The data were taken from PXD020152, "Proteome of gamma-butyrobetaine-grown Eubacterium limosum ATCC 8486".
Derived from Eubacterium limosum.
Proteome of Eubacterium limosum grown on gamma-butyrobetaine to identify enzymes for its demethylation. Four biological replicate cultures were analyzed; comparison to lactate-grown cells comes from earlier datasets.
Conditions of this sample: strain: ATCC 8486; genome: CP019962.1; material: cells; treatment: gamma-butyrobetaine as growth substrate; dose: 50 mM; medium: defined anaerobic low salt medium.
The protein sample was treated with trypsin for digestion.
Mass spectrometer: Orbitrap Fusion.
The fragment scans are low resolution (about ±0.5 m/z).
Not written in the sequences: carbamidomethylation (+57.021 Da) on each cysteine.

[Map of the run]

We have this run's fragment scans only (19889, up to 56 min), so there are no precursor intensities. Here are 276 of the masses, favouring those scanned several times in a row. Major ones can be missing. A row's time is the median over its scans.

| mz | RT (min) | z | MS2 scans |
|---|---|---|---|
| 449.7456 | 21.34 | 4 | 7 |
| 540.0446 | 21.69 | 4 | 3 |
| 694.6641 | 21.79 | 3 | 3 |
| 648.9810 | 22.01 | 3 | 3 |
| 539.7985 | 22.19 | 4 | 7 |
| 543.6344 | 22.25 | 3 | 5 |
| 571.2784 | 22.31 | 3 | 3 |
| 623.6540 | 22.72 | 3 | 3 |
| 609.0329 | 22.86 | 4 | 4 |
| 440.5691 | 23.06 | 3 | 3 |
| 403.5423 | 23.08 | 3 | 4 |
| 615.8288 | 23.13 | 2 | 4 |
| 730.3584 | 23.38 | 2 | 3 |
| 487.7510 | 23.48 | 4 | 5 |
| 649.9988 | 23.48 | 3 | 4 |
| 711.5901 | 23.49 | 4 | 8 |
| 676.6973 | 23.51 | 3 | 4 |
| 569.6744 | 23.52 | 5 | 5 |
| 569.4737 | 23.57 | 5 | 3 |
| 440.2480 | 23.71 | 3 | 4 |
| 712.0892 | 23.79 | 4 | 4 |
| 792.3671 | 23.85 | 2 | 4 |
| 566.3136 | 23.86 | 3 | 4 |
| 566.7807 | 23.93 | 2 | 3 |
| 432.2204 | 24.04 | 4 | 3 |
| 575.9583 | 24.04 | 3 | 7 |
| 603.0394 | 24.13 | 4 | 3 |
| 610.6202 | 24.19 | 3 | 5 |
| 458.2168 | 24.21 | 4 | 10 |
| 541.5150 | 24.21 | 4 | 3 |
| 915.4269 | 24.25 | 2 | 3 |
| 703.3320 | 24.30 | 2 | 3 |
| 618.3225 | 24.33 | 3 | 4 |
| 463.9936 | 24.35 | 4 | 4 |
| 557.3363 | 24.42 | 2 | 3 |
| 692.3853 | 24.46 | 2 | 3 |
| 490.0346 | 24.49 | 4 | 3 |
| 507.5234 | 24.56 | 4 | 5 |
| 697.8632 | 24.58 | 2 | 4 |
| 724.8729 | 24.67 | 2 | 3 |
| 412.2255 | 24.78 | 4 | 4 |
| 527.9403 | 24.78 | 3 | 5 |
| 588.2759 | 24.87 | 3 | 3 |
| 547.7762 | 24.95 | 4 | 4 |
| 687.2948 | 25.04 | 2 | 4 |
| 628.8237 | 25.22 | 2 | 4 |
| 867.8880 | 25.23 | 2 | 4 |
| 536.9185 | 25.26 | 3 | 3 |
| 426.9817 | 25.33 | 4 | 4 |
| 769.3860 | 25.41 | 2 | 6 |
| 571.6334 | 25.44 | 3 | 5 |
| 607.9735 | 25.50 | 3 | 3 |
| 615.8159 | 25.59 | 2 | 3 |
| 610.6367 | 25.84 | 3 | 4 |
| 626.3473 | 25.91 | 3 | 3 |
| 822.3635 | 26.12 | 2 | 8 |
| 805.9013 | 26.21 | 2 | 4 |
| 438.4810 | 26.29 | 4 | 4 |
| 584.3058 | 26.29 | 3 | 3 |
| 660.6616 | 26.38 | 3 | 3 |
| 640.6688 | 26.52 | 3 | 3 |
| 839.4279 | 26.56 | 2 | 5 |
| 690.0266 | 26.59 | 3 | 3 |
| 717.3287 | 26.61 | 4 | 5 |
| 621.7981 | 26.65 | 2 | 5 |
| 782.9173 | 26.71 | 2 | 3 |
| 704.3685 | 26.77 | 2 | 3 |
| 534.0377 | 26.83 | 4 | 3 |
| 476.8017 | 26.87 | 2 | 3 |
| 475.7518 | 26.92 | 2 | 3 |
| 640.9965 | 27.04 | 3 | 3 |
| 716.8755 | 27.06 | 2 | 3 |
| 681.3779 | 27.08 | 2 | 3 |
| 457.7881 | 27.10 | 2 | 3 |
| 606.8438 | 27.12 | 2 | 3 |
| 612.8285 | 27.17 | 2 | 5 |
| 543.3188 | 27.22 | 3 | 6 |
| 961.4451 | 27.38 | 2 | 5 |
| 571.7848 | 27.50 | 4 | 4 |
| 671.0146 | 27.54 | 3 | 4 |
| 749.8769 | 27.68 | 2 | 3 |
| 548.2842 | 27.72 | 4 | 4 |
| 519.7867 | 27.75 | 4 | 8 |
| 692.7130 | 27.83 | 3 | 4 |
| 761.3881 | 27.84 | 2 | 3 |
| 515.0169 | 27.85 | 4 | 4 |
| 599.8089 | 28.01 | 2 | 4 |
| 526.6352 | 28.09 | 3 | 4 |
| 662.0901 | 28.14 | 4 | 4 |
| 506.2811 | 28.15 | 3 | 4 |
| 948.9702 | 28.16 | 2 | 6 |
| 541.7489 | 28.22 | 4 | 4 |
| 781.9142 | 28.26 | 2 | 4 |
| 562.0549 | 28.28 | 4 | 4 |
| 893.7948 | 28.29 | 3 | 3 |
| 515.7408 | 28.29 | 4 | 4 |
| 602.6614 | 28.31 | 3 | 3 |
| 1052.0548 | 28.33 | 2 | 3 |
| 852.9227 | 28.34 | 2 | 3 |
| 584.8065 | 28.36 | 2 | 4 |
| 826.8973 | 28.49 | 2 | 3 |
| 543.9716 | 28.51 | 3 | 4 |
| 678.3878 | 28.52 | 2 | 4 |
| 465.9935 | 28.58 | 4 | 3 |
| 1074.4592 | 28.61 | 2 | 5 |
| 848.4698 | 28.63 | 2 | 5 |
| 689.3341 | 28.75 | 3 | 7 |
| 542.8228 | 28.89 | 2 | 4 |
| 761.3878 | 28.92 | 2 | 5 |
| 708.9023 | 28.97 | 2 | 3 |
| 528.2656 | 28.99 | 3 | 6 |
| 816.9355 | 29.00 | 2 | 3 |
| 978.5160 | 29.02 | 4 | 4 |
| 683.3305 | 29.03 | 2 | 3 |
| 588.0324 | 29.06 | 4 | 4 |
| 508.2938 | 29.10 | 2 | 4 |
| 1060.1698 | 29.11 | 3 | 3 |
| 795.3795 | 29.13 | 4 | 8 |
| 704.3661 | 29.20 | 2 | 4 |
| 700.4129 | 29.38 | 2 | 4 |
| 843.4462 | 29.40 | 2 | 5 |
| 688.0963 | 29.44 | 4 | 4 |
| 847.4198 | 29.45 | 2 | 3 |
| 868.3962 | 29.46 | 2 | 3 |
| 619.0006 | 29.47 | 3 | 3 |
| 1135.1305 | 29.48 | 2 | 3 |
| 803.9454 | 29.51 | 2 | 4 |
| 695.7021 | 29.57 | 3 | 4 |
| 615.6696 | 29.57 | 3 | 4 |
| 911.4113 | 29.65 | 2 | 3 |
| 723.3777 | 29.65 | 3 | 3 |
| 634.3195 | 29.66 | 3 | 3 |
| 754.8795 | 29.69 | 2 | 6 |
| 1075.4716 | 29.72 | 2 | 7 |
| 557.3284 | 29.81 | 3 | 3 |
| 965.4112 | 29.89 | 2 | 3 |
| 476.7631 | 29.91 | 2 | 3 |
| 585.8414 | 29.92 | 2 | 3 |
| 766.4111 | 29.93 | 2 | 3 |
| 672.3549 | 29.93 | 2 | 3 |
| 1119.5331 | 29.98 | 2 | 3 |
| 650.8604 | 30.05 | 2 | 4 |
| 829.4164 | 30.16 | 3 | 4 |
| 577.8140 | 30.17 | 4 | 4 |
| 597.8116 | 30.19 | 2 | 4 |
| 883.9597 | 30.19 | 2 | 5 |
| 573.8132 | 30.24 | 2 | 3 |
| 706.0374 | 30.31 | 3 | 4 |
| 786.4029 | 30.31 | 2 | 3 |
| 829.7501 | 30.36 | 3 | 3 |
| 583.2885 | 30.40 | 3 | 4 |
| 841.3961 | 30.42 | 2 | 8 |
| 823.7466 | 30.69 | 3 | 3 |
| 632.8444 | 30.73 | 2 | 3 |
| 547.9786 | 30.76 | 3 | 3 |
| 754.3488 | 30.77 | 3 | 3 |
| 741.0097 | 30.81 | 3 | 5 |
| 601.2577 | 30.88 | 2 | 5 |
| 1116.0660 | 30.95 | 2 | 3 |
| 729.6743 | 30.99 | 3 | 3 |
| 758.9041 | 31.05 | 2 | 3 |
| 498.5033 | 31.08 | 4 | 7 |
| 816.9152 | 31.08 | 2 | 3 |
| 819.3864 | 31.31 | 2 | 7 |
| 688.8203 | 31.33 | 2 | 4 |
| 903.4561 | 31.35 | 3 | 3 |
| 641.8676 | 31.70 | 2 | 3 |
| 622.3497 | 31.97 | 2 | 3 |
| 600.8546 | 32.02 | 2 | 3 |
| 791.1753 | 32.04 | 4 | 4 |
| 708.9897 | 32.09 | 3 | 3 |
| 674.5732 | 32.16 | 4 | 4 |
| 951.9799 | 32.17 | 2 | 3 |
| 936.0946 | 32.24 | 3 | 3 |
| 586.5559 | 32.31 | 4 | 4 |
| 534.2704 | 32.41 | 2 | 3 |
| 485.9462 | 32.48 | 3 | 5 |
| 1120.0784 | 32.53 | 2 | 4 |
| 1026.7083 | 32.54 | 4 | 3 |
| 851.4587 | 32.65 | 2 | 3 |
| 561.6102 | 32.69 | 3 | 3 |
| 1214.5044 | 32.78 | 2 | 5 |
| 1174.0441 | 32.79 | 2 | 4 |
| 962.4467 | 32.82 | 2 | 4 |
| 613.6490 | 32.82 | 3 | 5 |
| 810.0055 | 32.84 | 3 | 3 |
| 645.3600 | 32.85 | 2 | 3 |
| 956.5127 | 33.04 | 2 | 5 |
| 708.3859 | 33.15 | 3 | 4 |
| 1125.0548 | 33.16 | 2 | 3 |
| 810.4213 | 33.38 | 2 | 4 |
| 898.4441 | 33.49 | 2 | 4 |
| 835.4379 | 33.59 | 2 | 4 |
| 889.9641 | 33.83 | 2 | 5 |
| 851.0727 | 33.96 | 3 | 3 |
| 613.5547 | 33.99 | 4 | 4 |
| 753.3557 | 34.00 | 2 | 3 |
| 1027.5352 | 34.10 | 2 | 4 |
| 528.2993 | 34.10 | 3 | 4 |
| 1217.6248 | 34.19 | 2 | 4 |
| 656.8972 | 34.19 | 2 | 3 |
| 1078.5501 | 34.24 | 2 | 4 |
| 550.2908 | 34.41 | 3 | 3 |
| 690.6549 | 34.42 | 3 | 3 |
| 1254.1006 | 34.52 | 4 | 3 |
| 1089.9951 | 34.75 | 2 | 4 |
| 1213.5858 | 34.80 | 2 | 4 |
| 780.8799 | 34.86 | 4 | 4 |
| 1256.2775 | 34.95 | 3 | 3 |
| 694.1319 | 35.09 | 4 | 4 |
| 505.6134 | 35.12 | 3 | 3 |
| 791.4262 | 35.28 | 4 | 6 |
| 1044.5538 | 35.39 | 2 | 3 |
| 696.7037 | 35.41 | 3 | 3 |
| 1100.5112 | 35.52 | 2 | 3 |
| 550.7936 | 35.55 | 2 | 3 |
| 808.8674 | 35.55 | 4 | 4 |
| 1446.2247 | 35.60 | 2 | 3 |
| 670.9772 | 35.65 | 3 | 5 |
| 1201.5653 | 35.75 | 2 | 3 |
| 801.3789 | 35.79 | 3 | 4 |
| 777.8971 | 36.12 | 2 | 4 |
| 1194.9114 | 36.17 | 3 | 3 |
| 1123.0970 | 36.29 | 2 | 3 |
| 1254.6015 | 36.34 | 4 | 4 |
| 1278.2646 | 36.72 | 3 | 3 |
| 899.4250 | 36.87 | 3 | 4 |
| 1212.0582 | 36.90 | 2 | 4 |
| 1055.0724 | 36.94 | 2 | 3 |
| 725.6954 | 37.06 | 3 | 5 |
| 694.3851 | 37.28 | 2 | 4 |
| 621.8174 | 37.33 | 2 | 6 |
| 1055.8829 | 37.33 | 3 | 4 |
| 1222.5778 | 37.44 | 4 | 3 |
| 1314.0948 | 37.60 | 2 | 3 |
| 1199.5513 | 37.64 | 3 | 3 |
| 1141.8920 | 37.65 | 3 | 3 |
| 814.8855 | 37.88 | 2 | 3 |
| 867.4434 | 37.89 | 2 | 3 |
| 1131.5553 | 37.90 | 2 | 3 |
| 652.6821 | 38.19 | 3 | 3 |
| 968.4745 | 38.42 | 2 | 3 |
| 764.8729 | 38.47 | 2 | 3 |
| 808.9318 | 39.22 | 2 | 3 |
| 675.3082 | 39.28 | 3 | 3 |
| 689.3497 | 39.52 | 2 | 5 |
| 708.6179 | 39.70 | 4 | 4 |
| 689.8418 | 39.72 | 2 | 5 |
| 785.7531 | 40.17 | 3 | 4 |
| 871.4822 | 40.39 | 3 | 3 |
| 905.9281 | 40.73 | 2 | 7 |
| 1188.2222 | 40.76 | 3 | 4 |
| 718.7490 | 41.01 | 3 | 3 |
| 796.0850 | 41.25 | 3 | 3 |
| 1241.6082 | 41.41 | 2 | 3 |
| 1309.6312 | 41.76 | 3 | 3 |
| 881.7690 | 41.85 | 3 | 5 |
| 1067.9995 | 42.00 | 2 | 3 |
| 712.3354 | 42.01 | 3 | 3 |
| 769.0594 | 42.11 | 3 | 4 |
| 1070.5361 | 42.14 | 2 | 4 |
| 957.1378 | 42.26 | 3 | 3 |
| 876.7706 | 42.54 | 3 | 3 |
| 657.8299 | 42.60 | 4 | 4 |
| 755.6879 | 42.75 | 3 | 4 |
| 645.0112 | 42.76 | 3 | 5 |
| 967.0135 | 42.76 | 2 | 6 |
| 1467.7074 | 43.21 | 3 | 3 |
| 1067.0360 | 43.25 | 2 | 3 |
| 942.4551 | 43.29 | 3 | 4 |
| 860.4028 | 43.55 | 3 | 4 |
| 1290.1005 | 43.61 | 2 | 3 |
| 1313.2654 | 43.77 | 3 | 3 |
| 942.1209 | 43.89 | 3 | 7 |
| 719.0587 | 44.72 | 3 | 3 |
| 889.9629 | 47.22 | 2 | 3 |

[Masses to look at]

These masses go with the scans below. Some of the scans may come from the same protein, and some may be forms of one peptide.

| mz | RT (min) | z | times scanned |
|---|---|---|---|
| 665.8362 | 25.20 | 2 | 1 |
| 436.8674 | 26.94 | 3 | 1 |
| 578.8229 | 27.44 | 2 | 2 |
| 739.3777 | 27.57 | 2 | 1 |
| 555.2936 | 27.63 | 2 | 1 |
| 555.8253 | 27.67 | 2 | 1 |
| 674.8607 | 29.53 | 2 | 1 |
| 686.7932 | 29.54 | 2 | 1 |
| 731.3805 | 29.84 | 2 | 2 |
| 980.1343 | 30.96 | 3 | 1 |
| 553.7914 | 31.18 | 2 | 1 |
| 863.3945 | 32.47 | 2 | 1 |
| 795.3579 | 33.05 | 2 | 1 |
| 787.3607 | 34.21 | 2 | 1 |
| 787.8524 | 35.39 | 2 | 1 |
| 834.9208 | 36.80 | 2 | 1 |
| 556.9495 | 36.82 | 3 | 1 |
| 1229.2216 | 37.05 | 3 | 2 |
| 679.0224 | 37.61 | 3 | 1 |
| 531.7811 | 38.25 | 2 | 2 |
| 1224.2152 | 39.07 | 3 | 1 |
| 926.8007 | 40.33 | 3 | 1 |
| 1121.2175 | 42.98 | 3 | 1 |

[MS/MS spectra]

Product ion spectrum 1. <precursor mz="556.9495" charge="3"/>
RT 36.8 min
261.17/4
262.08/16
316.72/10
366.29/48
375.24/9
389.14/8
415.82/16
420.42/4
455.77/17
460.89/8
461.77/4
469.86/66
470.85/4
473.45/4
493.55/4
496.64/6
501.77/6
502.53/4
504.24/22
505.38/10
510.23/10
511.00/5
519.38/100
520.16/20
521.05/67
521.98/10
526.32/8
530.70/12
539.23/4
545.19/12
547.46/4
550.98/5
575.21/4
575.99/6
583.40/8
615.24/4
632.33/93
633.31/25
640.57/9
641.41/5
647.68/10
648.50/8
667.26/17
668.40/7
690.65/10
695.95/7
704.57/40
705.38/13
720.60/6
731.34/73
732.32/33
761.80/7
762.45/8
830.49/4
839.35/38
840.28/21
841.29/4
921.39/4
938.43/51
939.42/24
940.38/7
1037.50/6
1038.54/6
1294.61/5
Sequence: FIQMFGDVVQEIDK (99%)
Peak identities:
m/z 262.08: y(2)
m/z 375.24: y(3)
m/z 504.24: y(4)
m/z 632.33: y(5)
m/z 316.72: y(5)^2
m/z 731.34: y(6)
m/z 366.29: y(6)^2
m/z 830.49: y(7)
m/z 415.82: y(7)^2
m/z 473.45: y(8)^2
m/z 501.77: y(9)^2
m/z 575.21: y(10)^2
m/z 640.57: y(11)^2
m/z 261.17: b(2)
m/z 389.14: b(3)
m/z 667.26: b(5)
m/z 839.35: b(7)
m/z 938.43: b(8)
m/z 469.86: b(8)^2
m/z 1037.50: b(9)
m/z 519.38: b(9)^2
m/z 583.40: b(10)^2
m/z 1294.61: b(11)
m/z 647.68: b(11)^2
m/z 615.24: y(5)-17
m/z 921.39: b(8)-17
m/z 460.89: b(8)-18^2
m/z 510.23: b(9)-18^2
m/z 704.57: b(12)^2 or y(12)^2
m/z 633.31: y(5) isotope
m/z 668.40: b(5) isotope
m/z 732.32: y(6) isotope
m/z 840.28: b(7) isotope
m/z 939.42: b(8) isotope

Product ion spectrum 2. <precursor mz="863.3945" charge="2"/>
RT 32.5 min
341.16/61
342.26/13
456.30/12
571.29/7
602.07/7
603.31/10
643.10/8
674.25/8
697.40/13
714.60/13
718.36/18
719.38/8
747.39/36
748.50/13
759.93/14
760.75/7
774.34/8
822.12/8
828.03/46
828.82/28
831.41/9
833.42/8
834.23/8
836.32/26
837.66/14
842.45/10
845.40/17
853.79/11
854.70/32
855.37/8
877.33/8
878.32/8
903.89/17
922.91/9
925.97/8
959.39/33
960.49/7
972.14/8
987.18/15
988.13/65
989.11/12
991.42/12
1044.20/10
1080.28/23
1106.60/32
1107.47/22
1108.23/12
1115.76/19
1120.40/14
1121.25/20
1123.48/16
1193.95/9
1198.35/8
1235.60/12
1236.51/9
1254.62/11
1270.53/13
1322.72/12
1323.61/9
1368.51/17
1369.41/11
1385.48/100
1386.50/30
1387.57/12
Sequence: MSANSEFQLDFDPPK (75%) / M(ox)AANSEFQLDFDPPK (25%)
The fragments do not clearly separate these candidates.
Peak identities under the best match:
m/z 341.16: y(3)
m/z 456.30: y(4)
m/z 603.31: y(5)
m/z 718.36: y(6)
m/z 831.41: y(7)
m/z 959.39: y(8)
m/z 1106.60: y(9)
m/z 1235.60: y(10)
m/z 1322.72: y(11)
m/z 1123.48: b(10)
m/z 1270.53: b(11)
m/z 1385.48: b(12)
m/z 602.07: b(6)-18
m/z 877.33: b(8)-18
m/z 878.32: b(8)-17
m/z 991.42: b(9)-17
m/z 1368.51: b(12)-17
m/z 854.70: parent-18^2
m/z 719.38: y(6) isotope
m/z 960.49: y(8) isotope
m/z 1107.47: y(9) isotope
m/z 1236.51: y(10) isotope
m/z 1323.61: y(11) isotope
m/z 1369.41: b(12)-17 isotope
m/z 1386.50: b(12) isotope

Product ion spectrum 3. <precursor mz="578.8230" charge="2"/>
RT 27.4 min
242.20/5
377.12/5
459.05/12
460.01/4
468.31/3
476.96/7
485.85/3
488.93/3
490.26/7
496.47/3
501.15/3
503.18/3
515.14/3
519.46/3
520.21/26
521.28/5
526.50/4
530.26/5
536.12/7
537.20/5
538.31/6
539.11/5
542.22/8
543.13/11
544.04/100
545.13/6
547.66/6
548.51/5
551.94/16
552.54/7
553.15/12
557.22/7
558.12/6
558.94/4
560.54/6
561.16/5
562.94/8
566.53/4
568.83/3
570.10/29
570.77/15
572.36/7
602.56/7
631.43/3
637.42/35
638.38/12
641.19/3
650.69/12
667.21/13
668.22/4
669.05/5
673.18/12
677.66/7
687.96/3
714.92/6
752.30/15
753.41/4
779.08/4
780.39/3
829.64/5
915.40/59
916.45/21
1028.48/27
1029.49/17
Sequence: KIYDFITTR (99%)
Peak identities:
m/z 490.26: y(4)
m/z 637.42: y(5)
m/z 752.30: y(6)
m/z 915.40: y(7)
m/z 1028.48: y(8)
m/z 242.20: b(2)
m/z 520.21: b(4)
m/z 667.21: b(5)
m/z 780.39: b(6)
m/z 503.18: b(4)-17
m/z 570.10: parent-18^2
m/z 570.77: parent-17^2
m/z 521.28: b(4) isotope
m/z 638.38: y(5) isotope
m/z 668.22: b(5) isotope
m/z 753.41: y(6) isotope
m/z 916.45: y(7) isotope
m/z 1029.49: y(8) isotope

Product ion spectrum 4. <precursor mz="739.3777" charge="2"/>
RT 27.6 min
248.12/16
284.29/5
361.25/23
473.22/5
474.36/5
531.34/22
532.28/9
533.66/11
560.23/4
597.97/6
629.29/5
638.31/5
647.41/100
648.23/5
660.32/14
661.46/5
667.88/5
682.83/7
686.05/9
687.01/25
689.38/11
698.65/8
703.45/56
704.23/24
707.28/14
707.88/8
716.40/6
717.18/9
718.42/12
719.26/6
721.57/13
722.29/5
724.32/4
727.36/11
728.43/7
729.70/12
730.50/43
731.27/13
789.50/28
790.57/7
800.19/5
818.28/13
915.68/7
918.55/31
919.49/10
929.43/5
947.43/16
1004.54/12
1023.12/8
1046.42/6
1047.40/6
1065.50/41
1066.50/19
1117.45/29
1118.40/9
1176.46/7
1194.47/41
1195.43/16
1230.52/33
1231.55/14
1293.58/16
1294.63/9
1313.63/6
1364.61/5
Sequence: IAVEM(ox)EEEGLITK (99%)
Peak identities:
m/z 248.12: y(2)
m/z 361.25: y(3)
m/z 474.36: y(4)
m/z 531.34: y(5)
m/z 660.32: y(6)
m/z 789.50: y(7)
m/z 918.55: y(8)
m/z 1065.50: y(9)
m/z 1194.47: y(10)
m/z 597.97: y(10)^2
m/z 1293.58: y(11)
m/z 647.41: y(11)^2
m/z 1364.61: y(12)
m/z 682.83: y(12)^2
m/z 284.29: b(3)
m/z 560.23: b(5)
m/z 689.38: b(6)
m/z 818.28: b(7)
m/z 947.43: b(8)
m/z 1004.54: b(9)
m/z 1117.45: b(10)
m/z 1230.52: b(11)
m/z 1176.46: y(10)-18
m/z 638.31: y(11)-18^2
m/z 800.19: b(7)-18
m/z 929.43: b(8)-18
m/z 1313.63: b(12)-18
m/z 730.50: parent-18^2
m/z 661.46: y(6) isotope
m/z 790.57: y(7) isotope
m/z 919.49: y(8) isotope
m/z 1066.50: y(9) isotope
m/z 1118.40: b(10) isotope
m/z 1195.43: y(10) isotope
m/z 1231.55: b(11) isotope
m/z 1294.63: y(11) isotope

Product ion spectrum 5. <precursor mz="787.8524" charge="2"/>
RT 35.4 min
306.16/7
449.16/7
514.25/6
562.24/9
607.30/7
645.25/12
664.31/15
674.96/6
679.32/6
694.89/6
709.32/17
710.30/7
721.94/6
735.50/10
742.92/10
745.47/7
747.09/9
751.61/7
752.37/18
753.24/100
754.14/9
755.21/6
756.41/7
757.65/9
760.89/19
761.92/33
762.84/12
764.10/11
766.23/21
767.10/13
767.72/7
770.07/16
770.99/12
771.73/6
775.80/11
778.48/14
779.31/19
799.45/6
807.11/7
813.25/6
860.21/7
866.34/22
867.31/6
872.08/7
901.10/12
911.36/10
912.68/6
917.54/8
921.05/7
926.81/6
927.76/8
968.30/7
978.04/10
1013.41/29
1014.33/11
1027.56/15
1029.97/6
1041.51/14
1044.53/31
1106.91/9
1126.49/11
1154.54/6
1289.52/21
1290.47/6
Sequence: WVYLFSDGN(deam)ADMR (95%)
Peak identities:
m/z 306.16: y(2)
m/z 607.30: y(5)
m/z 664.31: y(6)
m/z 779.31: y(7)
m/z 866.34: y(8)
m/z 1013.41: y(9)
m/z 1126.49: y(10)
m/z 1289.52: y(11)
m/z 645.25: y(11)^2
m/z 694.89: y(12)^2
m/z 449.16: b(3)
m/z 562.24: b(4)
m/z 709.32: b(5)
m/z 911.36: b(7)
m/z 1154.54: b(10)
m/z 778.48: b(6)-18
m/z 710.30: b(5) isotope
m/z 867.31: y(8) isotope
m/z 1014.33: y(9) isotope
m/z 1290.47: y(11) isotope

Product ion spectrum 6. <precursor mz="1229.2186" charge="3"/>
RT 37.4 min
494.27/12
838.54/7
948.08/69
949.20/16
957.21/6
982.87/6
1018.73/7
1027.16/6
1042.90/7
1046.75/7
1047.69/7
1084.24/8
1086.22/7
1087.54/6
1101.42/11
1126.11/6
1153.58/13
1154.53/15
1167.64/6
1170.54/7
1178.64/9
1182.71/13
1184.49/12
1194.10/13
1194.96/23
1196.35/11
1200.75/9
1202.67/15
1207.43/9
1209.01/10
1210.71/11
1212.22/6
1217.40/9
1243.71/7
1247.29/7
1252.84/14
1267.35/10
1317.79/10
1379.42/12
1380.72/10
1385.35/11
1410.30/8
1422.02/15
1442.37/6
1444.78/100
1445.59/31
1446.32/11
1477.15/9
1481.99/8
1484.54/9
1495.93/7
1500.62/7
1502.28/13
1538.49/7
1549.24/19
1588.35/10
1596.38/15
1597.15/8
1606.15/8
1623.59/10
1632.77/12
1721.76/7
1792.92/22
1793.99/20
Sequence: DMNDIPHDIGTAVN(deam)VQSM(ox)VFGNMGDDSGTGVAFTR (15%) / DMNDIPHDIGTAVNVQSM(ox)VFGNMGDDSGTGVAFTR selected as M+1 (15%) / DMN(deam)DIPHDIGTAVNVQSM(ox)VFGNMGDDSGTGVAFTR (10%) / DMNDIPHDIGTAVNVQ(deam)SM(ox)VFGNMGDDSGTGVAFTR (5%) / another sequence or form (55%)
Peak identities under the best match:
m/z 494.27: y(4)
m/z 1182.71: y(12)
m/z 1484.54: y(15)
m/z 982.87: y(19)^2
m/z 1500.62: y(29)^2
m/z 1549.24: y(30)^2
m/z 1606.15: y(31)^2
m/z 1379.42: b(13)
m/z 1721.76: b(16)
m/z 1101.42: b(20)^2
m/z 1252.84: b(23)^2
m/z 1087.54: y(21)-18^2
m/z 1243.71: b(23)-18^2

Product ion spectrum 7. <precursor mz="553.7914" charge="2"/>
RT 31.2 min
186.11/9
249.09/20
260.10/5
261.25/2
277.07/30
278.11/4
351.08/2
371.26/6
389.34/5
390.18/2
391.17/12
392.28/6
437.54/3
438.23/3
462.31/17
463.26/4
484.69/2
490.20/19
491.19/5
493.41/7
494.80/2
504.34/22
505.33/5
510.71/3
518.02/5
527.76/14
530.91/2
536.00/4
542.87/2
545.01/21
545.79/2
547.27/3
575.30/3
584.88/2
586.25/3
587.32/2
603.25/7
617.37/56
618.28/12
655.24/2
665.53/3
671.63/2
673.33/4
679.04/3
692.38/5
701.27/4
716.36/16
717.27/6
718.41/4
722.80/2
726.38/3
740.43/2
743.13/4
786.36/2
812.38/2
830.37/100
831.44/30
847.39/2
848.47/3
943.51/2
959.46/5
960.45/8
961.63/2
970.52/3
Sequence: FENVLDEIK (99%)
Peak identities:
m/z 389.34: y(3)
m/z 504.34: y(4)
m/z 617.37: y(5)
m/z 716.36: y(6)
m/z 830.37: y(7)
m/z 959.46: y(8)
m/z 277.07: b(2)
m/z 391.17: b(3)
m/z 490.20: b(4)
m/z 603.25: b(5)
m/z 847.39: b(7)
m/z 960.45: b(8)
m/z 371.26: y(3)-18
m/z 812.38: y(7)-18
m/z 586.25: b(5)-17
m/z 701.27: b(6)-17
m/z 249.09: a(2)
m/z 575.30: a(5)
m/z 545.01: parent-18^2
m/z 491.19: b(4) isotope
m/z 505.33: y(4) isotope
m/z 618.28: y(5) isotope
m/z 717.27: y(6) isotope
m/z 831.44: y(7) isotope
m/z 961.63: b(8) isotope

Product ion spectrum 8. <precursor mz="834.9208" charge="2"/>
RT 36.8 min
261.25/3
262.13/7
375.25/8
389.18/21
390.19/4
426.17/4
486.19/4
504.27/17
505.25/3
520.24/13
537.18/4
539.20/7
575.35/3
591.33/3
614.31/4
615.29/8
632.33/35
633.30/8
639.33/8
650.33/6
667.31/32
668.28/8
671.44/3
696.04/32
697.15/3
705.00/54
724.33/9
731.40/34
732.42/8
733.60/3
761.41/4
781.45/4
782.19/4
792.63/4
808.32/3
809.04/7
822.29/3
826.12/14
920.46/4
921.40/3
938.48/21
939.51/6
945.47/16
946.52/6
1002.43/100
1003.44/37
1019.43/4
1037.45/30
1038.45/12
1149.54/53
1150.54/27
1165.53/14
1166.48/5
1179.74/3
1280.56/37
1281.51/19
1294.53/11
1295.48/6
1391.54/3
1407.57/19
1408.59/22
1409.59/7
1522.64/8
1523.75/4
The same neutral mass as scan 1, in a different charge state and at about the same time. Recurring here: that scan's b(9), b(11), y(2), y(3), y(4), y(5), y(6) and y(10)^2.
Sequence: FIQMFGDVVQEIDK (99%)
Peak identities:
m/z 262.13: y(2)
m/z 375.25: y(3)
m/z 504.27: y(4)
m/z 632.33: y(5)
m/z 731.40: y(6)
m/z 945.47: y(8)
m/z 1002.43: y(9)
m/z 1149.54: y(10)
m/z 575.35: y(10)^2
m/z 1280.56: y(11)
m/z 1408.59: y(12)
m/z 705.00: y(12)^2
m/z 761.41: y(13)^2
m/z 261.25: b(2)
m/z 389.18: b(3)
m/z 520.24: b(4)
m/z 667.31: b(5)
m/z 724.33: b(6)
m/z 938.48: b(8)
m/z 1037.45: b(9)
m/z 1165.53: b(10)
m/z 1294.53: b(11)
m/z 1407.57: b(12)
m/z 1522.64: b(13)
m/z 486.19: y(4)-18
m/z 614.31: y(5)-18
m/z 615.29: y(5)-17
m/z 1391.54: y(12)-17
m/z 696.04: y(12)-18^2
m/z 650.33: b(5)-17
m/z 822.29: b(7)-17
m/z 920.46: b(8)-18
m/z 1019.43: b(9)-18
m/z 639.33: a(5)
m/z 826.12: parent-18^2
m/z 390.19: b(3) isotope
m/z 505.25: y(4) isotope
m/z 633.30: y(5) isotope
m/z 668.28: b(5) isotope
m/z 732.42: y(6) isotope
m/z 939.51: b(8) isotope
m/z 946.52: y(8) isotope
m/z 1003.44: y(9) isotope
m/z 1038.45: b(9) isotope
m/z 1150.54: y(10) isotope
m/z 1166.48: b(10) isotope
m/z 1281.51: y(11) isotope
m/z 1295.48: b(11) isotope
m/z 1409.59: y(12) isotope
m/z 1523.75: b(13) isotope

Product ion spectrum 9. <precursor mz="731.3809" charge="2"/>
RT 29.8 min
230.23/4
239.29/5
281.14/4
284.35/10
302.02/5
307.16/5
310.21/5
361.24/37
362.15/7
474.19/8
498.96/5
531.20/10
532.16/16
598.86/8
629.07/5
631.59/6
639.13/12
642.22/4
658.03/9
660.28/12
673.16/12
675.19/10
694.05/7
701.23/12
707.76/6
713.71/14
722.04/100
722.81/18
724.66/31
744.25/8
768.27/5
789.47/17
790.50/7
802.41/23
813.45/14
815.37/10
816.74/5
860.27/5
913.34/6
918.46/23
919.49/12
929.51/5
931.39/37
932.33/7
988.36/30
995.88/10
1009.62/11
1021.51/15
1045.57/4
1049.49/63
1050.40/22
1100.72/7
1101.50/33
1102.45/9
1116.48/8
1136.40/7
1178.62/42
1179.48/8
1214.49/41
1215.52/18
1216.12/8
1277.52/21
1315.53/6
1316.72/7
Against scan 4, the neutral mass is about 15.99 Da lighter. Shared peaks include scan 4's b(3), y(3), y(4), y(5), y(6), y(7) and y(8). Shifted by that mass: that scan's b(6) to 673.16, b(7) to 802.41, b(8) to 931.39, b(9) to 988.36, b(10) to 1101.50.
Sequence: IAVEMEEEGLITK (99%)
Peak identities:
m/z 361.24: y(3)
m/z 474.19: y(4)
m/z 531.20: y(5)
m/z 660.28: y(6)
m/z 789.47: y(7)
m/z 918.46: y(8)
m/z 1049.49: y(9)
m/z 1178.62: y(10)
m/z 1277.52: y(11)
m/z 675.19: y(12)^2
m/z 284.35: b(3)
m/z 673.16: b(6)
m/z 802.41: b(7)
m/z 931.39: b(8)
m/z 988.36: b(9)
m/z 1101.50: b(10)
m/z 1214.49: b(11)
m/z 1315.53: b(12)
m/z 230.23: y(2)-18
m/z 642.22: y(6)-18
m/z 913.34: b(8)-18
m/z 722.04: parent-18^2
m/z 362.15: y(3) isotope
m/z 790.50: y(7) isotope
m/z 919.49: y(8) isotope
m/z 932.33: b(8) isotope
m/z 1050.40: y(9) isotope
m/z 1102.45: b(10) isotope
m/z 1179.48: y(10) isotope
m/z 1215.52: b(11) isotope

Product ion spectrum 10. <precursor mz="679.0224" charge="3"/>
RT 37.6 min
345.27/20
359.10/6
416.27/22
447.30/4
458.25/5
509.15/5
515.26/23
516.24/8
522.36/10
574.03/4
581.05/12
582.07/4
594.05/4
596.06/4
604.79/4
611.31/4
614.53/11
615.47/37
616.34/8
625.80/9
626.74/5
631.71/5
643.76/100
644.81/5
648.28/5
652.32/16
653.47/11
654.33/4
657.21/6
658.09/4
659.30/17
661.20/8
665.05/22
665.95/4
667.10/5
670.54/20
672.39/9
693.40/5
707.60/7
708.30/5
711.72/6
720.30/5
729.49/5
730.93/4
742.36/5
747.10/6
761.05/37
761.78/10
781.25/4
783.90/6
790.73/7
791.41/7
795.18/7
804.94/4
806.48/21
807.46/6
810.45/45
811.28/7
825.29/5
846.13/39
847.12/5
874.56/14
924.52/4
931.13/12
Sequence: LFGEFLVN(deam)AQGEDVVAGIR (75%) / LFGEFLVNAQ(deam)GEDVVAGIR (20%)
Too few site-determining ions to place the modification firmly.
Peak identities under the best match:
m/z 345.27: y(3)
m/z 416.27: y(4)
m/z 515.26: y(5)
m/z 614.53: y(6)
m/z 729.49: y(7)
m/z 458.25: y(9)^2
m/z 522.36: y(10)^2
m/z 615.47: y(12)^2
m/z 665.05: y(13)^2
m/z 447.30: b(4)
m/z 806.48: b(7)
m/z 761.05: b(14)^2
m/z 810.45: b(15)^2
m/z 846.13: b(16)^2
m/z 874.56: b(17)^2
m/z 931.13: b(18)^2
m/z 516.24: y(5) isotope
m/z 807.46: b(7) isotope

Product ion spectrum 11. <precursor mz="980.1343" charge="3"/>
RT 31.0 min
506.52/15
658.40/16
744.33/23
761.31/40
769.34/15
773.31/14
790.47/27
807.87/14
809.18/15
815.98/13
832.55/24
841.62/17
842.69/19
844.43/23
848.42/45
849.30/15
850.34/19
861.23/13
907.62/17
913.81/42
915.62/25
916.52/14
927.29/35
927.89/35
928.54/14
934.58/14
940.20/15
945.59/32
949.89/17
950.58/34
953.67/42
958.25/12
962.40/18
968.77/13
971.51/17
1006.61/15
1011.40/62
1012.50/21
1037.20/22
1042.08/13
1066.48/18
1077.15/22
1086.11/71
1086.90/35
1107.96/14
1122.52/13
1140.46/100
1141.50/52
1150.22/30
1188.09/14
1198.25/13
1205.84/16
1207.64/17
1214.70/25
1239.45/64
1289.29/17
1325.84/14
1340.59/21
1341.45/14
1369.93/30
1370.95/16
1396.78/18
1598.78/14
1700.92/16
Sequence: TVYFEKPLEAGDTFTVEYSYENHAK (99%)
Peak identities:
m/z 761.31: y(6)
m/z 848.42: y(7)
m/z 1011.40: y(8)
m/z 1140.46: y(9)
m/z 1239.45: y(10)
m/z 1340.59: y(11)
m/z 1086.11: y(19)^2
m/z 1150.22: y(20)^2
m/z 1214.70: y(21)^2
m/z 1369.93: y(23)^2
m/z 913.81: y(23)^3
m/z 1598.78: b(14)
m/z 850.34: b(15)^2
m/z 1396.78: b(24)^2
m/z 1122.52: y(9)-18
m/z 1077.15: y(19)-18^2
m/z 1207.64: a(11)
m/z 744.33: y(12)^2 or y(6)-17
m/z 1037.20: b(18)-18^2 or y(18)^2
m/z 849.30: y(7) isotope
m/z 1012.50: y(8) isotope
m/z 1141.50: y(9) isotope
m/z 1341.45: y(11) isotope

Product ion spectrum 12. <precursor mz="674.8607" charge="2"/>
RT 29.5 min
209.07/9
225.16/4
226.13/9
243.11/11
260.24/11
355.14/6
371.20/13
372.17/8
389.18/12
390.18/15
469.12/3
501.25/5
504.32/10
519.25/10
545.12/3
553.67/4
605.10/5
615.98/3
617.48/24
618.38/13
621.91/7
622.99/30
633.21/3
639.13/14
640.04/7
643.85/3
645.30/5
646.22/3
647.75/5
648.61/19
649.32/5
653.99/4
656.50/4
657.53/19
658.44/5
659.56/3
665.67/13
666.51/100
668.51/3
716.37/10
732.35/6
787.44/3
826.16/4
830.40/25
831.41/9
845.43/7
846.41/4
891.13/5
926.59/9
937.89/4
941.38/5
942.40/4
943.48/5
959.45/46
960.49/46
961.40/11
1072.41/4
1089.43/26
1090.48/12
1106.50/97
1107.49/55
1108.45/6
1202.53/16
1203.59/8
Against scan 7, this peptide measures about 242.14 Da heavier. Recurring here: scan 7's y(3), y(4), y(6), y(7) and y(8). Shifted by that mass: that scan's b(2) to 519.25 (b(4) here), b(3) to 633.21 (b(5) here), b(4) to 732.35 (b(6) here), b(5) to 845.43 (b(7) here), b(7) to 1089.43 (b(9) here).
Sequence: NKFENVLDEIK (99%)
Peak identities:
m/z 260.24: y(2)
m/z 389.18: y(3)
m/z 504.32: y(4)
m/z 716.37: y(6)
m/z 830.40: y(7)
m/z 959.45: y(8)
m/z 1106.50: y(9)
m/z 553.67: y(9)^2
m/z 243.11: b(2)
m/z 390.18: b(3)
m/z 519.25: b(4)
m/z 633.21: b(5)
m/z 732.35: b(6)
m/z 845.43: b(7)
m/z 1089.43: b(9)
m/z 1202.53: b(10)
m/z 371.20: y(3)-18
m/z 941.38: y(8)-18
m/z 225.16: b(2)-18
m/z 226.13: b(2)-17
m/z 501.25: b(4)-18
m/z 943.48: b(8)-17
m/z 1072.41: b(9)-17
m/z 665.67: parent-18^2
m/z 831.41: y(7) isotope
m/z 846.41: b(7) isotope
m/z 1090.48: b(9) isotope
m/z 1107.49: y(9) isotope
m/z 1203.59: b(10) isotope

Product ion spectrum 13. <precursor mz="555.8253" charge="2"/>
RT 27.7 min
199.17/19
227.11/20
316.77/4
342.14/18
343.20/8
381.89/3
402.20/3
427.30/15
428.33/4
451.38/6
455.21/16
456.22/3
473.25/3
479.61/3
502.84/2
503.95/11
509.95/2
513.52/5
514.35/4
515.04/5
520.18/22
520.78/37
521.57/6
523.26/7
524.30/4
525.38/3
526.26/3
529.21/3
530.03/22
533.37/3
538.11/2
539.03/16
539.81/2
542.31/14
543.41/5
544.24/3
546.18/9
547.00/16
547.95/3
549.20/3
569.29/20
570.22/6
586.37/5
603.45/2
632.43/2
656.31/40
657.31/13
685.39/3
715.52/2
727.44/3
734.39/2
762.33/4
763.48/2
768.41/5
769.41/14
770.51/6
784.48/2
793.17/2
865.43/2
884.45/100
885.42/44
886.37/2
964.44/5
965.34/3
Sequence: LIDISPEPVK (99%)
Peak identities:
m/z 343.20: y(3)
m/z 569.29: y(5)
m/z 656.31: y(6)
m/z 769.41: y(7)
m/z 884.45: y(8)
m/z 227.11: b(2)
m/z 342.14: b(3)
m/z 455.21: b(4)
m/z 542.31: b(5)
m/z 768.41: b(7)
m/z 865.43: b(8)
m/z 964.44: b(9)
m/z 199.17: a(2)
m/z 427.30: a(4)
m/z 547.00: parent-18^2
m/z 456.22: b(4) isotope
m/z 543.41: b(5) isotope
m/z 570.22: y(5) isotope
m/z 657.31: y(6) isotope
m/z 770.51: y(7) isotope
m/z 885.42: y(8) isotope
m/z 965.34: b(9) isotope

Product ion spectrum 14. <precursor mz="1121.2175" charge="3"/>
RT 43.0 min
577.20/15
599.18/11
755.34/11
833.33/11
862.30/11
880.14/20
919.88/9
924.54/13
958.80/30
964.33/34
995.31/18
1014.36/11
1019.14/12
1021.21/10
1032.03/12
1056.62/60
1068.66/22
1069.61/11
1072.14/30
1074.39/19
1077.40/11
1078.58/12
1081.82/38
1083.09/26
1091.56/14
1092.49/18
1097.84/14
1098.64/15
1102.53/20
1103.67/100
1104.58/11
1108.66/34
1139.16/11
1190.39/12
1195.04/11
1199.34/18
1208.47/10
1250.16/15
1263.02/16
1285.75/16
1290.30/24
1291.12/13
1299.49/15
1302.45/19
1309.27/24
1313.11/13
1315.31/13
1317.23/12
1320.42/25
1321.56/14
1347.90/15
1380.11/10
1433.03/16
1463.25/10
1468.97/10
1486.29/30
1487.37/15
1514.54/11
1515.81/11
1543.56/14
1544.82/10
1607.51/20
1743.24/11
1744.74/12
Sequence: DIEVDEDQKTIEVSPVEILDETVNEMIEK selected as M+2 (65%) / DIEVDEDQ(deam)KTIEVSPVEILDETVNEMIEK selected as M+1 (25%) / another sequence or form (10%)
A deamidated peptide is hard to tell from a heavier isotope of the unmodified one.
Peak identities under the best match:
m/z 862.30: y(7)
m/z 1092.49: y(9)
m/z 1320.42: y(11)
m/z 880.14: y(15)^2
m/z 1208.47: y(21)^2
m/z 1072.14: b(9)
m/z 1514.54: b(13)
m/z 964.33: b(17)^2
m/z 1077.40: b(19)^2
m/z 1299.49: b(23)^2
m/z 1486.29: b(26)^2
m/z 1607.51: b(28)^2
m/z 1074.39: y(9)-18
m/z 1302.45: y(11)-18
m/z 1321.56: y(11) isotope

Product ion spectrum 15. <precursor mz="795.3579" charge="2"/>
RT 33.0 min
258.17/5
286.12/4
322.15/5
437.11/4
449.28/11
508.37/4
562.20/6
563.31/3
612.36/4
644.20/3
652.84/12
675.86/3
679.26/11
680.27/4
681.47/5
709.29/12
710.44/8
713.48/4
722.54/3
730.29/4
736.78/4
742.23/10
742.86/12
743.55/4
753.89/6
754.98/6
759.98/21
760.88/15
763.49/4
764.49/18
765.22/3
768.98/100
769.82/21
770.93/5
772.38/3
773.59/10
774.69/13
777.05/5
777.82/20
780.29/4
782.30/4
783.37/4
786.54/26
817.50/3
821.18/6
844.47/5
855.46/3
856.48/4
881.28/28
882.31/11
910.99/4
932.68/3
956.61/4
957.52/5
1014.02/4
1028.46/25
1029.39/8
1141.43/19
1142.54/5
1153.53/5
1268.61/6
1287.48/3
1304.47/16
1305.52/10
Against scan 5, this peptide measures about 15.01 Da heavier. The peaks in common include that scan's b(3), b(4) and b(5). Shifted by that mass: scan 5's y(6) to 679.26, y(8) to 881.28, y(9) to 1028.46, y(10) to 1141.43, y(11) to 1304.47.
Sequence: WVYLFSDGNADM(ox)R (99%)
Peak identities:
m/z 322.15: y(2)
m/z 437.11: y(3)
m/z 679.26: y(6)
m/z 881.28: y(8)
m/z 1028.46: y(9)
m/z 1141.43: y(10)
m/z 1304.47: y(11)
m/z 652.84: y(11)^2
m/z 286.12: b(2)
m/z 449.28: b(3)
m/z 562.20: b(4)
m/z 709.29: b(5)
m/z 1153.53: b(10)
m/z 1268.61: b(11)
m/z 1287.48: y(11)-17
m/z 258.17: a(2)
m/z 681.47: a(5)
m/z 786.54: parent-18^2
m/z 563.31: b(4) isotope
m/z 680.27: y(6) isotope
m/z 882.31: y(8) isotope
m/z 1029.39: y(9) isotope
m/z 1142.54: y(10) isotope
m/z 1305.52: y(11) isotope

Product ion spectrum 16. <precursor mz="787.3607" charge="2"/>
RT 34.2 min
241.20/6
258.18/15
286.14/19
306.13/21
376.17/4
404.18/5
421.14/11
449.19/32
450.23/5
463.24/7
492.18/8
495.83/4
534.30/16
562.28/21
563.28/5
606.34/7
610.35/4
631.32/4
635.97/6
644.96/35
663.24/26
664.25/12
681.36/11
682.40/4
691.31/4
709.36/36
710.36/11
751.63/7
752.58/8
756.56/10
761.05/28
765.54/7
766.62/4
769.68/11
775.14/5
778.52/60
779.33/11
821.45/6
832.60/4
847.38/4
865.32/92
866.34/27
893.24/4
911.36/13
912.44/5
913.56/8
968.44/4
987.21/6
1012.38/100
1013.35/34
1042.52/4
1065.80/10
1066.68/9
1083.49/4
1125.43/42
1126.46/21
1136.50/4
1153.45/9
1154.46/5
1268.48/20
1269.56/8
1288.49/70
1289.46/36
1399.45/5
Against scan 5, the neutral mass is about 0.98 Da lighter. Shared peaks include scan 5's b(3), b(4), b(5), b(7), y(2) and y(11)^2.
Sequence: WVYLFSDGNADMR (99%)
Peak identities:
m/z 306.13: y(2)
m/z 492.18: y(4)
m/z 606.34: y(5)
m/z 663.24: y(6)
m/z 865.32: y(8)
m/z 1012.38: y(9)
m/z 1125.43: y(10)
m/z 1288.49: y(11)
m/z 644.96: y(11)^2
m/z 286.14: b(2)
m/z 449.19: b(3)
m/z 562.28: b(4)
m/z 709.36: b(5)
m/z 911.36: b(7)
m/z 968.44: b(8)
m/z 1153.45: b(10)
m/z 1268.48: b(11)
m/z 1399.45: b(12)
m/z 404.18: y(3)-17
m/z 847.38: y(8)-18
m/z 691.31: b(5)-18
m/z 893.24: b(7)-18
m/z 1136.50: b(10)-17
m/z 258.18: a(2)
m/z 534.30: a(4)
m/z 681.36: a(5)
m/z 421.14: y(3) or a(3)
m/z 778.52: parent-18^2
m/z 450.23: b(3) isotope
m/z 664.25: y(6) isotope
m/z 710.36: b(5) isotope
m/z 866.34: y(8) isotope
m/z 912.44: b(7) isotope
m/z 1013.35: y(9) isotope
m/z 1126.46: y(10) isotope
m/z 1154.46: b(10) isotope
m/z 1269.56: b(11) isotope
m/z 1289.46: y(11) isotope

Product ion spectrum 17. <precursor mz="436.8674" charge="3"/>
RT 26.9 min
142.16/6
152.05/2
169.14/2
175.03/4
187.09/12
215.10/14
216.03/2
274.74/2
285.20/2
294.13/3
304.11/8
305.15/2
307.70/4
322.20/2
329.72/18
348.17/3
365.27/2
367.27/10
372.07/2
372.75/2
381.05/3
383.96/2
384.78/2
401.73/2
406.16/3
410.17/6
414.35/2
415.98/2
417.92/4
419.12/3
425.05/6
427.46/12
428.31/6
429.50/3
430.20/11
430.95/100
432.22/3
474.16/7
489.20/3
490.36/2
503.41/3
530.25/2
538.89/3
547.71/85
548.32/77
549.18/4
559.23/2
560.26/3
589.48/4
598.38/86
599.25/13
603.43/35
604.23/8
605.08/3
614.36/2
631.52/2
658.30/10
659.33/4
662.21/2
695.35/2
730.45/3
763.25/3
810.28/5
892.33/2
Sequence: LTFHDFDEER (99%)
Peak identities:
m/z 175.03: y(1)
m/z 304.11: y(2)
m/z 695.35: y(5)
m/z 348.17: y(5)^2
m/z 810.28: y(6)
m/z 474.16: y(7)^2
m/z 547.71: y(8)^2
m/z 598.38: y(9)^2
m/z 215.10: b(2)
m/z 307.70: b(5)^2
m/z 503.41: b(8)^2
m/z 187.09: a(2)
m/z 430.95: parent-18^3

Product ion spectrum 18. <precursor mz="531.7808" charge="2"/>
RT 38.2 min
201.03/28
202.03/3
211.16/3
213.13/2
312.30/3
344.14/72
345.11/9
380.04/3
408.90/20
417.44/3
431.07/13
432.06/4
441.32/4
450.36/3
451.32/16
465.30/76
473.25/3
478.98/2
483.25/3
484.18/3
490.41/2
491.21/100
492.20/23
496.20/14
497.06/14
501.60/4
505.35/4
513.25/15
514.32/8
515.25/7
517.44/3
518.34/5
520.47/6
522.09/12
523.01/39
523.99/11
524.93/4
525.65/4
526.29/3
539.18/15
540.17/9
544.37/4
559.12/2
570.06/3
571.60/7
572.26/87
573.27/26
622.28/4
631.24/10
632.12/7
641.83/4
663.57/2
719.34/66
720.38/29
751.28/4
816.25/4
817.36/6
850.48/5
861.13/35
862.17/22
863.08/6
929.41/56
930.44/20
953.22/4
Sequence: VIVEMFPID (99%)
Peak identities:
m/z 344.14: y(3)
m/z 491.21: y(4)
m/z 622.28: y(5)
m/z 751.28: y(6)
m/z 850.48: y(7)
m/z 213.13: b(2)
m/z 312.30: b(3)
m/z 441.32: b(4)
m/z 572.26: b(5)
m/z 719.34: b(6)
m/z 929.41: b(8)
m/z 473.25: y(4)-18
m/z 523.01: parent-18^2
m/z 492.20: y(4) isotope
m/z 573.27: b(5) isotope
m/z 720.38: b(6) isotope
m/z 930.44: b(8) isotope

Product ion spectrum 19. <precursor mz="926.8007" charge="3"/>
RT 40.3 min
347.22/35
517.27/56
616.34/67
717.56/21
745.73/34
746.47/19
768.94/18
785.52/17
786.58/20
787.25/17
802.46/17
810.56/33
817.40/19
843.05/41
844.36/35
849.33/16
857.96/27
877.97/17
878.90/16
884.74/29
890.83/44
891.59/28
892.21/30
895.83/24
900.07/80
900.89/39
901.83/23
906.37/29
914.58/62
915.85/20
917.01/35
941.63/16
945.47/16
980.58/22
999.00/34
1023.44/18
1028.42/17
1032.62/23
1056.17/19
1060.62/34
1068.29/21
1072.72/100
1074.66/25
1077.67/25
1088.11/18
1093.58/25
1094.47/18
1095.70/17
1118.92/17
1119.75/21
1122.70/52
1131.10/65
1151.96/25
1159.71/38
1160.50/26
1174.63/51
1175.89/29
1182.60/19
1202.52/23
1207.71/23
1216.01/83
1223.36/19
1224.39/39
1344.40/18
Sequence: ISMPGM(ox)MDTILNLGLNDETVVGLAEK selected as M+1 (55%) / ISMPGMM(ox)DTILNLGLNDETVVGLAEK selected as M+1 (30%) / ISM(ox)PGMMDTILNLGLNDETVVGLAEK selected as M+1 (10%)
Too few site-determining ions to place the modification firmly.
Peak identities under the best match:
m/z 347.22: y(3)
m/z 517.27: y(5)
m/z 616.34: y(6)
m/z 945.47: y(9)
m/z 1060.62: y(10)
m/z 1174.63: y(11)
m/z 786.58: y(15)^2
m/z 843.05: y(16)^2
m/z 1093.58: b(10)
m/z 717.56: b(13)^2
m/z 745.73: b(14)^2
m/z 802.46: b(15)^2
m/z 917.01: b(17)^2
m/z 1131.10: b(21)^2
m/z 1159.71: b(22)^2
m/z 1216.01: b(23)^2
m/z 1072.72: b(20)-18^2
m/z 1094.47: b(10) isotope

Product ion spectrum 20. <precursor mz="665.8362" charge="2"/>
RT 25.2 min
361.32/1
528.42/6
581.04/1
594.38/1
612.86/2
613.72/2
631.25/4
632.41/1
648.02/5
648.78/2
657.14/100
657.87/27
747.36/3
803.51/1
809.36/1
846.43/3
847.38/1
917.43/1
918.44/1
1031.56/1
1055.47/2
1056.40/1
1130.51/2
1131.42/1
Sequence: QFHDTAELLEK (90%)
Peak identities:
m/z 631.25: y(5)
m/z 657.14: parent-18^2
m/z 632.41: y(5) isotope

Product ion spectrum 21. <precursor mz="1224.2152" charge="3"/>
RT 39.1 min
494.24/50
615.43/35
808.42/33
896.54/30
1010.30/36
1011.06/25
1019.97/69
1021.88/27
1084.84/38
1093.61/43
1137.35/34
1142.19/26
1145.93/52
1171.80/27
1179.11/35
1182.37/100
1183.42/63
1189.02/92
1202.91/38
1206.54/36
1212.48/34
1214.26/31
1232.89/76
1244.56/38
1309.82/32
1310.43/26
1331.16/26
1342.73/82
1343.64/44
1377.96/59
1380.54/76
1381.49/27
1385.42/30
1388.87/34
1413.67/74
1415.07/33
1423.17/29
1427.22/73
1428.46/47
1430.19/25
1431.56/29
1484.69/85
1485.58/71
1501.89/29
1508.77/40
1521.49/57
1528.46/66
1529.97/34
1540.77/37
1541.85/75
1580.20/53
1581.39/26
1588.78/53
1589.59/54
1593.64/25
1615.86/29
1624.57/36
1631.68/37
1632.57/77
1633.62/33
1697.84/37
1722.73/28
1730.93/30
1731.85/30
Sequence: DMN(deam)DIPHDIGTAVNVQSMVFGNMGDDSGTGVAFTR selected as M+1 (65%) / DMNDIPHDIGTAVN(deam)VQSMVFGNMGDDSGTGVAFTR selected as M+1 (20%) / another sequence or form (15%)
Peak identities under the best match:
m/z 494.24: y(4)
m/z 808.42: y(8)
m/z 1010.30: y(10)
m/z 1182.37: y(12)
m/z 1484.69: y(15)
m/z 1631.68: y(16)
m/z 1145.93: y(22)^2
m/z 1309.82: y(26)^2
m/z 1540.77: y(30)^2
m/z 1142.19: y(33)^3
m/z 1380.54: b(13)
m/z 1593.64: b(15)
m/z 1019.97: b(19)^2
m/z 1093.61: b(20)^2
m/z 1179.11: b(22)^2
m/z 1244.56: b(23)^2
m/z 1431.56: b(27)^2
m/z 1588.78: b(31)^2
m/z 1624.57: b(32)^2
m/z 1697.84: b(33)^2
m/z 1183.42: y(12) isotope
m/z 1381.49: b(13) isotope
m/z 1485.58: y(15) isotope

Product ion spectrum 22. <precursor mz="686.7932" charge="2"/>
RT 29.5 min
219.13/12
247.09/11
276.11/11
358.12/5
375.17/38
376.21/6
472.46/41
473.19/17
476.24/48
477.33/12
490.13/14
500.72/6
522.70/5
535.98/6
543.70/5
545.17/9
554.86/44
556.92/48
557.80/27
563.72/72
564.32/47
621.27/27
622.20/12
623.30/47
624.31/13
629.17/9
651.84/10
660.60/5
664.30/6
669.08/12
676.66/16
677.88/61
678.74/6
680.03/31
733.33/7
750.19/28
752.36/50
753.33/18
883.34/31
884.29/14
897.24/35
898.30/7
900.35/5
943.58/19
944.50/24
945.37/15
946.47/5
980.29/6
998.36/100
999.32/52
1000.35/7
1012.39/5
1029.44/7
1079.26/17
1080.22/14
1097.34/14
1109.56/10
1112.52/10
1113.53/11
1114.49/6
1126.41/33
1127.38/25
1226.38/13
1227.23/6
Sequence: DMQDMEFTVEK (99%)
Peak identities:
m/z 276.11: y(2)
m/z 375.17: y(3)
m/z 476.24: y(4)
m/z 623.30: y(5)
m/z 752.36: y(6)
m/z 883.34: y(7)
m/z 998.36: y(8)
m/z 1126.41: y(9)
m/z 563.72: y(9)^2
m/z 629.17: y(10)^2
m/z 247.09: b(2)
m/z 490.13: b(4)
m/z 621.27: b(5)
m/z 750.19: b(6)
m/z 897.24: b(7)
m/z 1097.34: b(9)
m/z 1226.38: b(10)
m/z 473.19: b(4)-17
m/z 980.29: b(8)-18
m/z 219.13: a(2)
m/z 677.88: parent-18^2
m/z 376.21: y(3) isotope
m/z 477.33: y(4) isotope
m/z 622.20: b(5) isotope
m/z 624.31: y(5) isotope
m/z 753.33: y(6) isotope
m/z 884.29: y(7) isotope
m/z 898.30: b(7) isotope
m/z 999.32: y(8) isotope
m/z 1127.38: y(9) isotope
m/z 1227.23: b(10) isotope

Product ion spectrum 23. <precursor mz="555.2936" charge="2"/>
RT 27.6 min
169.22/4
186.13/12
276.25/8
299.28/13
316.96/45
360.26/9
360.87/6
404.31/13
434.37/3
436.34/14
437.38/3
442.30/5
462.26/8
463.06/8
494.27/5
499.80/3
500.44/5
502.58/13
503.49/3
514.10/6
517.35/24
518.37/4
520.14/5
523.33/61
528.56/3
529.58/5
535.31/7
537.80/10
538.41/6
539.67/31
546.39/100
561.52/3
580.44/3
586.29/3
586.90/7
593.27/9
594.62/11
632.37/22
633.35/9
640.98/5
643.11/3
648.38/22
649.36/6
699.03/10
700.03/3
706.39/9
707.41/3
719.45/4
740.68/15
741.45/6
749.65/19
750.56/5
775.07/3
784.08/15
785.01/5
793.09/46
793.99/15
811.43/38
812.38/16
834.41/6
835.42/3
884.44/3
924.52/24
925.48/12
Sequence: GQLYMLQTR (99%)
Peak identities:
m/z 276.25: y(2)
m/z 404.31: y(3)
m/z 517.35: y(4)
m/z 648.38: y(5)
m/z 811.43: y(6)
m/z 924.52: y(7)
m/z 186.13: b(2)
m/z 299.28: b(3)
m/z 462.26: b(4)
m/z 593.27: b(5)
m/z 706.39: b(6)
m/z 834.41: b(7)
m/z 169.22: b(2)-17
m/z 546.39: parent-18^2
m/z 518.37: y(4) isotope
m/z 649.36: y(5) isotope
m/z 707.41: b(6) isotope
m/z 812.38: y(6) isotope
m/z 835.42: b(7) isotope
m/z 925.48: y(7) isotope

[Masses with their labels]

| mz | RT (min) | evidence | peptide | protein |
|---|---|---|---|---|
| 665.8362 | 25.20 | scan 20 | QFHDTAELLEK | Pyruvate, phosphate dikinase (A0AAC9QWD3) |
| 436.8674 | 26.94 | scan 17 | LTFHDFDEER | Transglutaminase-like domain-containing protein (A0AAC9W3Y8) |
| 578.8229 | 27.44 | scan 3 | KIYDFITTR | Transglutaminase-like domain-containing protein (A0AAC9W3Y8) |
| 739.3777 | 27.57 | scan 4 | IAVEM(ox)EEEGLITK | Pyruvate, phosphate dikinase (A0AAC9QWD3) |
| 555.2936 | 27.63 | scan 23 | GQLYMLQTR | Pyruvate, phosphate dikinase (A0AAC9QWD3) |
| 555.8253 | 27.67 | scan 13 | LIDISPEPVK | Transglutaminase-like domain-containing protein (A0AAC9W3Y8) |
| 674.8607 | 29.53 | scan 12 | NKFENVLDEIK | Pyruvate, phosphate dikinase (A0AAC9QWD3) |
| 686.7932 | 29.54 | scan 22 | DMQDMEFTVEK | Pyruvate, phosphate dikinase (A0AAC9QWD3) |
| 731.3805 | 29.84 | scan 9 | IAVEMEEEGLITK | Pyruvate, phosphate dikinase (A0AAC9QWD3) |
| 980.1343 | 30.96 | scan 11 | TVYFEKPLEAGDTFTVEYSYENHAK | Transglutaminase-like domain-containing protein (A0AAC9W3Y8) |
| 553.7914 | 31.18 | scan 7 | FENVLDEIK | Pyruvate, phosphate dikinase (A0AAC9QWD3) |
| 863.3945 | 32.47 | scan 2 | MSANSEFQLDFDPPK (uncertain) | Transglutaminase-like domain-containing protein (A0AAC9W3Y8), if the peptide is right |
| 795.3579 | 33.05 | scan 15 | WVYLFSDGNADM(ox)R | Pyruvate, phosphate dikinase (A0AAC9QWD3) |
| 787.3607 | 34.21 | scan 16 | WVYLFSDGNADMR | Pyruvate, phosphate dikinase (A0AAC9QWD3) |
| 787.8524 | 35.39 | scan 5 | WVYLFSDGN(deam)ADMR | Pyruvate, phosphate dikinase (A0AAC9QWD3) |
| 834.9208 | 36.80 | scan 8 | FIQMFGDVVQEIDK | Pyruvate, phosphate dikinase (A0AAC9QWD3) |
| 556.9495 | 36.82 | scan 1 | FIQMFGDVVQEIDK | Pyruvate, phosphate dikinase (A0AAC9QWD3) |
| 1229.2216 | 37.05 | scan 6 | DMNDIPHDIGTAVN(deam)VQSM(ox)VFGNMGDDSGTGVAFTR (only a guess) | Pyruvate, phosphate dikinase (A0AAC9QWD3), if the peptide is right |
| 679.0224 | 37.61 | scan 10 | LFGEFLVN(deam)AQGEDVVAGIR (site uncertain) | Pyruvate, phosphate dikinase (A0AAC9QWD3) |
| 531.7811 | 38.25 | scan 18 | VIVEMFPID | Transglutaminase-like domain-containing protein (A0AAC9W3Y8) |
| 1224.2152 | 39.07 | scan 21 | DMN(deam)DIPHDIGTAVNVQSMVFGNMGDDSGTGVAFTR selected as M+1 (uncertain) | Pyruvate, phosphate dikinase (A0AAC9QWD3) |
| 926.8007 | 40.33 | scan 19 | ISMPGM(ox)MDTILNLGLNDETVVGLAEK selected as M+1 (site uncertain) | Pyruvate, phosphate dikinase (A0AAC9QWD3) |
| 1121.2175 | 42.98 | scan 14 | DIEVDEDQKTIEVSPVEILDETVNEMIEK selected as M+2 (uncertain) | Transglutaminase-like domain-containing protein (A0AAC9W3Y8) |

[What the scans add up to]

- Scans 1, 4, 5, 7, 8, 9, 10, 12, 15, 16, 19, 20, 21, 22 and 23: 11 peptides of Pyruvate, phosphate dikinase (B2M23_15665, A0AAC9QWD3). These scans cover residues 5-17, 97-122, 136-160, 224-258, 267-285, 303-313, 317-336 and 348-360 of its 875 residues. Scan 6 may belong here too.
- Scans 3, 11, 13, 14, 17 and 18: 6 peptides of Transglutaminase-like domain-containing protein (B2M23_13865, A0AAC9W3Y8). These scans cover residues 121-149, 193-202, 212-236, 287-295 and 436-454 of its 454 residues. Scan 2 may belong here too.